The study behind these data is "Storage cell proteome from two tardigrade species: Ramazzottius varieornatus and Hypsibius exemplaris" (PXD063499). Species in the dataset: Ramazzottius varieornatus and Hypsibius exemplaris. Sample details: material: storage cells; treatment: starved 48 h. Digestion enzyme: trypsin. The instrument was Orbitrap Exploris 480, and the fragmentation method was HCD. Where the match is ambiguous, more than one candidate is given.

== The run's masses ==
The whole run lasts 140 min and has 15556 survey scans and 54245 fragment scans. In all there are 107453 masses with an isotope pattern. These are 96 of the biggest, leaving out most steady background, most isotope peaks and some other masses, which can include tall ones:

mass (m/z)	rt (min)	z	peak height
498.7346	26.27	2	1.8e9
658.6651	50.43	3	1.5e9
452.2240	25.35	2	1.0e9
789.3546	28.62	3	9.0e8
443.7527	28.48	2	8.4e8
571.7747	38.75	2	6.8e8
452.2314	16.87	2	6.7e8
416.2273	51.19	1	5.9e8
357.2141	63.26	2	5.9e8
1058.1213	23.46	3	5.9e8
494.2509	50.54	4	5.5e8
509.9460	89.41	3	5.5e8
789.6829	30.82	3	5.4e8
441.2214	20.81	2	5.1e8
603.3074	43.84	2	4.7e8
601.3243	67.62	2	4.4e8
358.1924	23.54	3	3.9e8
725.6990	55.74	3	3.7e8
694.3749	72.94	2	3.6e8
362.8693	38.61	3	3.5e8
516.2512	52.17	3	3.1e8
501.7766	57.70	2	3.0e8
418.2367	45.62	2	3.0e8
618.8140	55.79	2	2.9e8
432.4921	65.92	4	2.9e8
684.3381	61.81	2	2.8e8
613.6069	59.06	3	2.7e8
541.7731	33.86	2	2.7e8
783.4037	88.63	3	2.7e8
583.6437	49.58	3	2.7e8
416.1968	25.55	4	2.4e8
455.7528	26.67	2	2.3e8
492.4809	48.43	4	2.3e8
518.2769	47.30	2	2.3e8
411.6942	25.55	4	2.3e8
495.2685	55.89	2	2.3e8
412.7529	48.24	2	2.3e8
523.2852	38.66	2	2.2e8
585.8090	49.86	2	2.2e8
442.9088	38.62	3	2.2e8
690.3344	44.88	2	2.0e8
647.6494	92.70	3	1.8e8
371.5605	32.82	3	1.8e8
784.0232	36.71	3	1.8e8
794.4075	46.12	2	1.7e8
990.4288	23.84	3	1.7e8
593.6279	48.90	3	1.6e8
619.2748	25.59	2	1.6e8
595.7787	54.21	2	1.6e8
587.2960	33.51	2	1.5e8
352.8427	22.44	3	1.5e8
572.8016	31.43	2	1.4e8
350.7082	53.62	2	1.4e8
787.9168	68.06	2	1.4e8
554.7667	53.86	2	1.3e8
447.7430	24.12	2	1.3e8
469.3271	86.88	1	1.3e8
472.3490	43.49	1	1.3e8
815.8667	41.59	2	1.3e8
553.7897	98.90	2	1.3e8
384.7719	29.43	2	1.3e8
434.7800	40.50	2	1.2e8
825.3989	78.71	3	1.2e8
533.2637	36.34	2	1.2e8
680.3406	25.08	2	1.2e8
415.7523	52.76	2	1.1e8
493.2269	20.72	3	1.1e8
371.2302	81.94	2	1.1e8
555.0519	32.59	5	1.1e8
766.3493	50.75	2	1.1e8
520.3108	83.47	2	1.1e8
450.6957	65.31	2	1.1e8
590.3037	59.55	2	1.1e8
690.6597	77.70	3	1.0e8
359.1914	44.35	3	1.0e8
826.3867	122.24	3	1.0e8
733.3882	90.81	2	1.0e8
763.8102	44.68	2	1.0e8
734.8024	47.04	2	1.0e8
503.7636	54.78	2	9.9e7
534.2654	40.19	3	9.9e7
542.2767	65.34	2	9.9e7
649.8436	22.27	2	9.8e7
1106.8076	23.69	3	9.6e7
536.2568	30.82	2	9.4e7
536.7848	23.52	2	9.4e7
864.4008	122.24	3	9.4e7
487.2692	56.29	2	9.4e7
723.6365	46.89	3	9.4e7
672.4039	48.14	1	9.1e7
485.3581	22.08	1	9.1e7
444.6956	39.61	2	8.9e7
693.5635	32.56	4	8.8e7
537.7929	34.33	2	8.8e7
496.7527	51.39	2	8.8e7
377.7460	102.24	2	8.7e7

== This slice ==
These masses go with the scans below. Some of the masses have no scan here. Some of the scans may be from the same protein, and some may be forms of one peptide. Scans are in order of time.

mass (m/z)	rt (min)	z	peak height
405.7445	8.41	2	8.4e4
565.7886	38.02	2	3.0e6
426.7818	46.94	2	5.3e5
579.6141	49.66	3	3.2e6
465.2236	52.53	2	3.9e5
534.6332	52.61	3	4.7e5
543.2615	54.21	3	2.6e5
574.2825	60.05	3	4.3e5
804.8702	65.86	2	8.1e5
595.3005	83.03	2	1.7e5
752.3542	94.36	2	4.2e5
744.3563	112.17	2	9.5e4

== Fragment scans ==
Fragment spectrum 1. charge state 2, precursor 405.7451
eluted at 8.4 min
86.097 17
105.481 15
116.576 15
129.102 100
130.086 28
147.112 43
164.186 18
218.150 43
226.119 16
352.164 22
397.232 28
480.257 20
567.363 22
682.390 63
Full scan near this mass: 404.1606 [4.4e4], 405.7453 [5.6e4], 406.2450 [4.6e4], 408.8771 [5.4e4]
Best candidate: KDVHLAK - 99%
From: Plectin/eS10 N-terminal domain-containing protein (RvY_09258-1, A0A1D1VAY3)
Explained peaks: 86.097: immonium L/I; 129.102: y1-H2O; 130.086: y1-NH3; 147.112: y1; 218.150: y2; 226.119: b2-H2O; 352.164: int DVH; 397.232: parent-NH3(2+); 480.257: b4; 567.363: y5; 682.390: y6

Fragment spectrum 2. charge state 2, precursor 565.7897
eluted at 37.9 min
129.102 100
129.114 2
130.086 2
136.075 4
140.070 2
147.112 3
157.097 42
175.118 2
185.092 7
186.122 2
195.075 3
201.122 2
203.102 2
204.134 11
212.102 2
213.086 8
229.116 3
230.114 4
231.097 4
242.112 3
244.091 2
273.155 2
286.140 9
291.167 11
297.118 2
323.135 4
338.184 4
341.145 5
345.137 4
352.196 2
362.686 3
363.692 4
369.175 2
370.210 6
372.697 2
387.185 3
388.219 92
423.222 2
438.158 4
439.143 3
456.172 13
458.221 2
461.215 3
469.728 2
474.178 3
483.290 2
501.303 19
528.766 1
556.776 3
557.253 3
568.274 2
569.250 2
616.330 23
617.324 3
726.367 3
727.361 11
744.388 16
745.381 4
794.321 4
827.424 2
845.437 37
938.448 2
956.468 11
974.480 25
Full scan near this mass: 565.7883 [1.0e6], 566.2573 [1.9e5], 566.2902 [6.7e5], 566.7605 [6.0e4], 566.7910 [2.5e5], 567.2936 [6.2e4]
Best candidate: GVETQDLPSGK - 99%
From: 1-Cys peroxiredoxin (RvY_07642-1, A0A1D1V2X3)
Explained peaks: 129.102: a2; 130.086: y1-NH3; 147.112: y1; 157.097: b2; 185.092: int PS; 186.122: y2-H2O; 203.102: int ET-CO; 204.134: y2; 212.102: int TQ-H2O; 213.086: int ET-H2O; 230.114: int TQ; 231.097: int ET; 242.112: int PSG; 244.091: int QD; 273.155: y3-H2O; 286.140: b3; 291.167: y3; 363.692: y7-H2O(2+); 369.175: b4-H2O; 370.210: y4-H2O; 372.697: y7(2+); 387.185: b4; 388.219: y4; 423.222: y8(2+); 483.290: y5-H2O; 501.303: y5; 528.766: y10-NH3(2+); 616.330: y6; 727.361: y7-NH3; 744.388: y7; 827.424: y8-H2O; 845.437: y8; 956.468: y9-H2O; 974.480: y9

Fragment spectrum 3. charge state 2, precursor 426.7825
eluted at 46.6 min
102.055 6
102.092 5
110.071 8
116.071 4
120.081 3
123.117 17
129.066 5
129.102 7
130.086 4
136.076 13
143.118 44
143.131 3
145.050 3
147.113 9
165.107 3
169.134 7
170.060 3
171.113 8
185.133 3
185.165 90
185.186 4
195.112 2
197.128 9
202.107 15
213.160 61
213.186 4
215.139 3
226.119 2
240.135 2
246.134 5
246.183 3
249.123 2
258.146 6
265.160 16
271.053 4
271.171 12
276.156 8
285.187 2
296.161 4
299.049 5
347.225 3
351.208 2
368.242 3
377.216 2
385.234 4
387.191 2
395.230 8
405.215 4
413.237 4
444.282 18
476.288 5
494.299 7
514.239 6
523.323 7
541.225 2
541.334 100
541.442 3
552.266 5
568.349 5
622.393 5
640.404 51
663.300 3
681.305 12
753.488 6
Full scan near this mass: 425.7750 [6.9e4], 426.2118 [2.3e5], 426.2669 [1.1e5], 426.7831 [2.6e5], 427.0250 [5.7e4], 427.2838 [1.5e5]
Best candidate: VIVPPTVK - 99%
From: 1-Cys peroxiredoxin (RvY_07642-1, A0A1D1V2X3)
Explained peaks: 129.102: y1-H2O; 130.086: y1-NH3; 147.113: y1; 169.134: int VP-CO; 185.165: a2; 195.112: int PP; 197.128: int VP; 213.160: b2; 246.183: y2; 271.171: y5(2+); 296.161: int PPT; 347.225: y3; 368.242: y7-H2O(2+); 395.230: int VPPT; 444.282: y4; 523.323: y5-H2O; 541.334: y5; 622.393: y6-H2O; 640.404: y6; 753.488: y7

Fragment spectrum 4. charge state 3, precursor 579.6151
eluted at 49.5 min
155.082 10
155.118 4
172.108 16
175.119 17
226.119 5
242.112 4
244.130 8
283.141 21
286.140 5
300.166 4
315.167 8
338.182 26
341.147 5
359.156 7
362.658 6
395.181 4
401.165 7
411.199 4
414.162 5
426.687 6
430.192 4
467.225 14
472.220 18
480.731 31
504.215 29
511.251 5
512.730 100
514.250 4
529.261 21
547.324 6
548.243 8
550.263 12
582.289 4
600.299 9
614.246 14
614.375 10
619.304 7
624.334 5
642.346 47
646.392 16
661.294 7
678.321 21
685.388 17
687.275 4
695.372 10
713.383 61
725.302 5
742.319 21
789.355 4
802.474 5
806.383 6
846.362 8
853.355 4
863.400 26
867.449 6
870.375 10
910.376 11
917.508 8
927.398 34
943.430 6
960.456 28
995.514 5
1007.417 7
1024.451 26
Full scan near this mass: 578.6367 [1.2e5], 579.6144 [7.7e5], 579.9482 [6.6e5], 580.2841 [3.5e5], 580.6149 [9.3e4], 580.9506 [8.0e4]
Best candidate: KDDLGLAPGQQM[+15.9949]EYR - 99%
From: Plectin/eS10 N-terminal domain-containing protein (RvY_09258-1, A0A1D1VAY3)
Explained peaks: 155.082: int PG; 175.119: y1; 226.119: b2-H2O; 244.130: b2; 283.141: int PGQ; 286.140: int DLG; 338.182: y2; 341.147: b3-H2O; 359.156: b3; 362.658: y5-H2O(2+); 401.165: int DDLG; 411.199: int PGQQ; 426.687: y6-H2O(2+); 467.225: y3; 480.731: y8-CH4SO(2+); 504.215: y8-NH3(2+); 511.251: b5-H2O; 512.730: y8(2+); 529.261: b5; 548.243: y9(2+); 550.263: y4-CH4SO; 624.334: b6-H2O; 642.346: b6; 678.321: y5-CH4SO; 685.388: a7; 687.275: int PGQQM[+15.9949]E; 695.372: b7-H2O; 713.383: b7; 742.319: y5; 806.383: y6-CH4SO; 853.355: y6-NH3; 863.400: y7-CH4SO; 867.449: b9; 870.375: y6; 910.376: y7-NH3; 927.398: y7; 960.456: y8-CH4SO; 995.514: b10; 1007.417: y8-NH3; 1024.451: y8

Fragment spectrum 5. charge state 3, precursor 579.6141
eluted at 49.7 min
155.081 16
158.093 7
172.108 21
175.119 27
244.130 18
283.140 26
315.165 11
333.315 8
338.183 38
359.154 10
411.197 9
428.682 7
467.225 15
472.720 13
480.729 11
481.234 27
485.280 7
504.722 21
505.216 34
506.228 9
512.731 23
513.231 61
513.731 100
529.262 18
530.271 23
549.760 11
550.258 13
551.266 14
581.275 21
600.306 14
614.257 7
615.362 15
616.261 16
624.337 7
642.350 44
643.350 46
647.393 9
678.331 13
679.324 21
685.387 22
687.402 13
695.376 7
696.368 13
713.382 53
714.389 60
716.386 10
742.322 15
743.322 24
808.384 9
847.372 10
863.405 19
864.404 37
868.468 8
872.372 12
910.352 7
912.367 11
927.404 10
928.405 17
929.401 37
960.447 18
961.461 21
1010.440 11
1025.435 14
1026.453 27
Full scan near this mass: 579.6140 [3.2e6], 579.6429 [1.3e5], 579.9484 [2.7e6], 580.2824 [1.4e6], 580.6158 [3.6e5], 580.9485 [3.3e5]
The same precursor as scan 4 and at about the same time. Shared peaks include that scan's b6, b7, y1, y2, y3, y5, y7 and y8(2+).
Best candidate: KDDLGLAPGQQM[+15.9949]EYR - 99%
From: Plectin/eS10 N-terminal domain-containing protein (RvY_09258-1, A0A1D1VAY3)
Explained peaks: 158.093: y1-NH3; 175.119: y1; 244.130: b2; 283.140: int PGQ; 338.183: y2; 359.154: b3; 411.197: int PGQQ; 467.225: y3; 480.729: y8-CH4SO(2+); 512.731: y8(2+); 529.262: b5; 614.257: y4; 624.337: b6-H2O; 642.350: b6; 685.387: a7; 695.376: b7-H2O; 696.368: b7-NH3; 713.382: b7; 742.322: y5; 863.405: y7-CH4SO; 927.404: y7

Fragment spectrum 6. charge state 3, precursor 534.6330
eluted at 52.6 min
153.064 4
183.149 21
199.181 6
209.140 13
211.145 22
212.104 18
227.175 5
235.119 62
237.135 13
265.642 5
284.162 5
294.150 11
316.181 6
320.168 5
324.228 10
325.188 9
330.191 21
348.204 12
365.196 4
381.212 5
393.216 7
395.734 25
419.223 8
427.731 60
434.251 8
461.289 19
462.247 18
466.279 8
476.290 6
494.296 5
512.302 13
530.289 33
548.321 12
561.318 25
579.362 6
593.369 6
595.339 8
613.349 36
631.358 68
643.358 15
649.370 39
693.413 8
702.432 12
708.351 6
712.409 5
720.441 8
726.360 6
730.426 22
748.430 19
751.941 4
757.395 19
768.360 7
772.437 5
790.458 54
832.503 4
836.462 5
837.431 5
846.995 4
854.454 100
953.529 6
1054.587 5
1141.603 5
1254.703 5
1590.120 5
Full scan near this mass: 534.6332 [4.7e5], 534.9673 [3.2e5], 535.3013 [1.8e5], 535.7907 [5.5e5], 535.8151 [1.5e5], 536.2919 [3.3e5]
Best candidate: HPLISTVPNLHVM[+15.9949]K - 99%
From: Plectin/eS10 N-terminal domain-containing protein (RvY_09258-1, A0A1D1VAY3)
Explained peaks: 183.149: int PL-CO; 199.181: int LI-CO; 209.140: int HV-CO; 211.145: int PL; 212.104: int PN; 227.175: int LI; 235.119: b2; 237.135: int HV; 265.642: y4(2+); 294.150: y2; 316.181: b6-H2O(2+); 324.228: int PLI; 325.188: b6(2+); 330.191: b3-H2O; 348.204: b3; 365.196: int NLH; 393.216: y3; 395.734: y7-CH4SO(2+); 419.223: y7-NH3(2+); 427.731: y7(2+); 461.289: b4; 462.247: int PNLH; 466.279: y4-CH4SO; 548.321: b5; 561.318: int PNLHV; 579.362: y5-CH4SO; 631.358: b6-H2O; 643.358: y5; 649.370: b6; 708.351: int PNLHVM[+15.9949]; 720.441: a7; 730.426: b7-H2O; 748.430: b7; 757.395: y6; 790.458: y7-CH4SO; 837.431: y7-NH3; 854.454: y7; 953.529: y8; 1054.587: y9; 1141.603: y10; 1254.703: y11

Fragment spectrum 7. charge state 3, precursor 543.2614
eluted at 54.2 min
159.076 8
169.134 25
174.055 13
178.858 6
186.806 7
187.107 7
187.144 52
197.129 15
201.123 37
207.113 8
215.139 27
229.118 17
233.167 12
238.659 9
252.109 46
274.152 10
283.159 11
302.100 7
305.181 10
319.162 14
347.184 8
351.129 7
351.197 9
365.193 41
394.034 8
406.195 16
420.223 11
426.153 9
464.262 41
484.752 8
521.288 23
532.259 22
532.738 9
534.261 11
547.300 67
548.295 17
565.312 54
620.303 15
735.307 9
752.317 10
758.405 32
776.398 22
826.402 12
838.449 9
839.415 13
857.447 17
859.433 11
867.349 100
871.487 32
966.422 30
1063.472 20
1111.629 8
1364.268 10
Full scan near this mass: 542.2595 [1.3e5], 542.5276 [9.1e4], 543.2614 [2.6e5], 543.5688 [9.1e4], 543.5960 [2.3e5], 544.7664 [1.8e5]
Best candidate: HNIVTPVDW[+31.9898]QSGDK - 90%
From: 1-Cys peroxiredoxin (RvY_07642-1, A0A1D1V2X3)
Explained peaks: 169.134: int PV-CO; 197.129: int PV; 201.123: int VT; 252.109: b2; 274.152: b5-H2O(2+); 283.159: b5(2+); 319.162: y3; 347.184: b3-H2O; 365.193: b3; 406.195: y4; 464.262: b4; 547.300: b5-H2O; 565.312: b5; 752.317: y6; 859.433: b8-NH3; 867.349: y7; 966.422: y8; 1063.472: y9

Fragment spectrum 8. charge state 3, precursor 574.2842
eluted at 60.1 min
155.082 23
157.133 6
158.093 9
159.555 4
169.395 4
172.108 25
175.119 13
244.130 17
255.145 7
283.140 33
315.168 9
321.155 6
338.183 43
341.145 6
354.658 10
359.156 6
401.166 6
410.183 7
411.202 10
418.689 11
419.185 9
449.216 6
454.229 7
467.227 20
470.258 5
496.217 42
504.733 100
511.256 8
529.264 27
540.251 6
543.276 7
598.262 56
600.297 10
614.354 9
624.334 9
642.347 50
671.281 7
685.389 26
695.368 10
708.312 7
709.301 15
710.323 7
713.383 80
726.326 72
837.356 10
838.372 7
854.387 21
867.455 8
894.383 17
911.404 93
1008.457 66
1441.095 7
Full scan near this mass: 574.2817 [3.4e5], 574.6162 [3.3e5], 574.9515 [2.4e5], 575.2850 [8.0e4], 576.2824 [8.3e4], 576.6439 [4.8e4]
Compared with scan 5, the neutral mass is about 15.99 Da lighter. The peaks in common include that scan's b2, b3, b5, b6, b7, y1, y2 and y3. Moved by the same mass, divided by the ion's charge: scan 5's y4 to 598.262, y5 to 726.326, y7 to 911.404, y8(2+) to 504.733.
Best candidate: KDDLGLAPGQQMEYR - 99%
From: Plectin/eS10 N-terminal domain-containing protein (RvY_09258-1, A0A1D1VAY3)
Explained peaks: 155.082: int PG; 158.093: y1-NH3; 175.119: y1; 244.130: b2; 283.140: int PGQ; 321.155: y2-NH3; 338.183: y2; 341.145: b3-H2O; 354.658: y5-H2O(2+); 359.156: b3; 401.166: int DDLG; 411.202: int PGQQ; 418.689: y6-H2O(2+); 419.185: y6-NH3(2+); 449.216: y3-H2O; 454.229: b4-H2O; 467.227: y3; 496.217: y8-NH3(2+); 504.733: y8(2+); 511.256: b5-H2O; 529.264: b5; 540.251: y9(2+); 598.262: y4; 614.354: a6; 624.334: b6-H2O; 642.347: b6; 671.281: int PGQQME; 685.389: a7; 695.368: b7-H2O; 708.312: y5-H2O; 709.301: y5-NH3; 713.383: b7; 726.326: y5; 837.356: y6-NH3; 854.387: y6; 867.455: b9; 894.383: y7-NH3; 911.404: y7; 1008.457: y8

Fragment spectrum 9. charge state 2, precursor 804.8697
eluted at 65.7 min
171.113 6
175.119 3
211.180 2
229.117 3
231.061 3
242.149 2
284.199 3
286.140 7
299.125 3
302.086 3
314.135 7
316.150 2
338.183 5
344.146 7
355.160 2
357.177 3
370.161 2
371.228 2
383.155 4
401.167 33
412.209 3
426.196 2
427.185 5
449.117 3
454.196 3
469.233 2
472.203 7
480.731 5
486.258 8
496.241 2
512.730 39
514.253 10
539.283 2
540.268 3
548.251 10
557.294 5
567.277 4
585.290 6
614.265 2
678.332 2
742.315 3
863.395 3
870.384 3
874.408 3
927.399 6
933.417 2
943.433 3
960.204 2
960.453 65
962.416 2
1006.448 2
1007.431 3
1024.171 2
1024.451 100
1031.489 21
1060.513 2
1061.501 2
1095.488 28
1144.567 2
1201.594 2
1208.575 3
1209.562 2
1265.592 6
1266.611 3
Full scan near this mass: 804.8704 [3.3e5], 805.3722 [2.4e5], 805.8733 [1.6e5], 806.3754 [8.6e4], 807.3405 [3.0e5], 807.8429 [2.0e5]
Relative to scan 5, the neutral mass is about 128.10 Da lighter. The peaks in common include scan 5's y1, y2, y4, y5, y7 and y8(2+). Shifted by that mass: that scan's b3 to 231.061 (b2 here), b5 to 401.167 (b4 here), b6 to 514.253 (b5 here), b7 to 585.290 (b6 here).
Best candidate: DDLGLAPGQQM[+15.9949]EYR - 99%
From: Plectin/eS10 N-terminal domain-containing protein (RvY_09258-1, A0A1D1VAY3)
Explained peaks: 171.113: int LG; 175.119: y1; 229.117: int DL; 231.061: b2; 242.149: int GLA; 284.199: int LGL; 286.140: int DLG; 316.150: a3; 338.183: y2; 344.146: b3; 383.155: b4-H2O; 401.167: b4; 480.731: y8-CH4SO(2+); 486.258: a5; 496.241: b5-H2O; 512.730: y8(2+); 514.253: b5; 548.251: y9(2+); 557.294: a6; 567.277: b6-H2O; 585.290: b6; 614.265: y4; 742.315: y5; 870.384: y6; 927.399: y7; 960.453: y8-CH4SO; 1006.448: y8-H2O; 1007.431: y8-NH3; 1024.451: y8; 1031.489: y9-CH4SO; 1095.488: y9; 1201.594: y11-CH4SO; 1208.575: y10; 1265.592: y11

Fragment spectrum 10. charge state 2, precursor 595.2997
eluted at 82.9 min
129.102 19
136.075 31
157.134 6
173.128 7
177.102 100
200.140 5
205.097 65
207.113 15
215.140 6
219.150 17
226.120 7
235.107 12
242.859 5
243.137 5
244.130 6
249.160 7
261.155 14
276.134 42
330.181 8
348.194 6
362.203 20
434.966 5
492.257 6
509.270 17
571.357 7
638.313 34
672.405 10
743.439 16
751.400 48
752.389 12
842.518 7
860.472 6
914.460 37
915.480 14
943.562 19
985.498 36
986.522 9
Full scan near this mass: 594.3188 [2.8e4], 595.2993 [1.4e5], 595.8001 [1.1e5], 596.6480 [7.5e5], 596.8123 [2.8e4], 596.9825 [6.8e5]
Best candidate: GFAYIEFTNK - 99%
From: RRM domain-containing protein (RvY_18250-1, A0A1D1WA63)
Explained peaks: 129.102: y1-H2O; 136.075: immonium Y; 177.102: a2; 205.097: b2; 207.113: int AY-CO; 235.107: int AY; 244.130: y2-NH3; 261.155: y2; 276.134: b3; 348.194: int AYI; 362.203: y3; 509.270: y4; 638.313: y5; 751.400: y6; 914.460: y7; 985.498: y8

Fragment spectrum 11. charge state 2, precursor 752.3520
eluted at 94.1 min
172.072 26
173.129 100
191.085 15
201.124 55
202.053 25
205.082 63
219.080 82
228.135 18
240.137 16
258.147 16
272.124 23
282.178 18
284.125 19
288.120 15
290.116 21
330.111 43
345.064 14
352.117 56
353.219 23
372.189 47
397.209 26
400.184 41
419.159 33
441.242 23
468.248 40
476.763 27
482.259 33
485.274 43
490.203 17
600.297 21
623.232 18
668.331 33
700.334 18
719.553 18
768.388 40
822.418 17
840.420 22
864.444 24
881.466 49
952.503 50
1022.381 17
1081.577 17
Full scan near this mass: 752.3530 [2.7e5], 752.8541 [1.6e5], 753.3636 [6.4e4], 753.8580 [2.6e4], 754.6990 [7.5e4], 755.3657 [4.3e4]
Best candidate: SLGNIDPALAEAM[+15.9949]AD - 99%
From: Uncharacterized protein (RvY_02070-1, A0A1D1UQI0)
Explained peaks: 172.072: int GN; 173.129: a2; 191.085: int AM[+15.9949]-CO; 201.124: b2; 205.082: y2; 219.080: int AM[+15.9949]; 228.135: int NI; 240.137: b3-H2O; 258.147: b3; 272.124: int AEA; 282.178: int PAL; 284.125: int DPA; 288.120: y3-CH4SO; 290.116: int AM[+15.9949]A; 352.117: y3; 353.219: int PALA; 372.189: b4; 397.209: int IDPA; 400.184: int GNID; 419.159: int AEAM[+15.9949]; 468.248: b5-NH3; 482.259: int PALAE; 485.274: b5; 600.297: b6; 623.232: y6; 768.388: b8; 864.444: b9-NH3; 881.466: b9; 952.503: b10

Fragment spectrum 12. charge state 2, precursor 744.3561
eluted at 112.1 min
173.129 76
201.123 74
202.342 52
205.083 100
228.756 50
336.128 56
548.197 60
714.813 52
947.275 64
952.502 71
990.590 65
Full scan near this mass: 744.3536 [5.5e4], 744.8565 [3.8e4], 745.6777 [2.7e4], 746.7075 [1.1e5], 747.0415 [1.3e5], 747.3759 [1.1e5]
Compared with scan 11, this peptide measures about 15.99 Da lighter. Recurring here: scan 11's b2, b10 and y2. Shifted by that mass: that scan's y3 to 336.128.
Best candidate: SLGNIDPALAEAMAD - 90%
From: Uncharacterized protein (RvY_02070-1, A0A1D1UQI0)
Explained peaks: 173.129: a2; 201.123: b2; 205.083: y2; 336.128: y3; 952.502: b10

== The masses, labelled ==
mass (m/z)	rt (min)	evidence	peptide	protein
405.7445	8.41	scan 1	KDVHLAK	Plectin/eS10 N-terminal domain-containing protein (A0A1D1VAY3)
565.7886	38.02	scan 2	GVETQDLPSGK	1-Cys peroxiredoxin (A0A1D1V2X3)
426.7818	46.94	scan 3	VIVPPTVK	1-Cys peroxiredoxin (A0A1D1V2X3)
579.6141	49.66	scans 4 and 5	KDDLGLAPGQQM[+15.9949]EYR	Plectin/eS10 N-terminal domain-containing protein (A0A1D1VAY3)
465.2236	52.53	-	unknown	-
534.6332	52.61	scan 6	HPLISTVPNLHVM[+15.9949]K	Plectin/eS10 N-terminal domain-containing protein (A0A1D1VAY3)
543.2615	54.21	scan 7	HNIVTPVDW[+31.9898]QSGDK	1-Cys peroxiredoxin (A0A1D1V2X3)
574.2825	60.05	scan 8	KDDLGLAPGQQMEYR	Plectin/eS10 N-terminal domain-containing protein (A0A1D1VAY3)
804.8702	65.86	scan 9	DDLGLAPGQQM[+15.9949]EYR	Plectin/eS10 N-terminal domain-containing protein (A0A1D1VAY3)
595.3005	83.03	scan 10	GFAYIEFTNK	RRM domain-containing protein (A0A1D1WA63)
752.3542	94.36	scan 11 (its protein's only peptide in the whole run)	SLGNIDPALAEAM[+15.9949]AD	Uncharacterized protein (A0A1D1UQI0) (rests on one peptide)
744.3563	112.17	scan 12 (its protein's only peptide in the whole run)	SLGNIDPALAEAMAD	Uncharacterized protein (A0A1D1UQI0) (rests on one peptide)

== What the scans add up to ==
- Scans 1, 4, 5, 6, 8 and 9: 4 peptides of Plectin/eS10 N-terminal domain-containing protein (RvY_09258-1, A0A1D1VAY3). These scans cover residues 25-45 and 130-144 of its 177 residues.
- Scans 2, 3 and 7: 3 peptides of 1-Cys peroxiredoxin (RvY_07642-1, A0A1D1V2X3). These scans cover residues 170-191 and 202-212 of its 221 residues.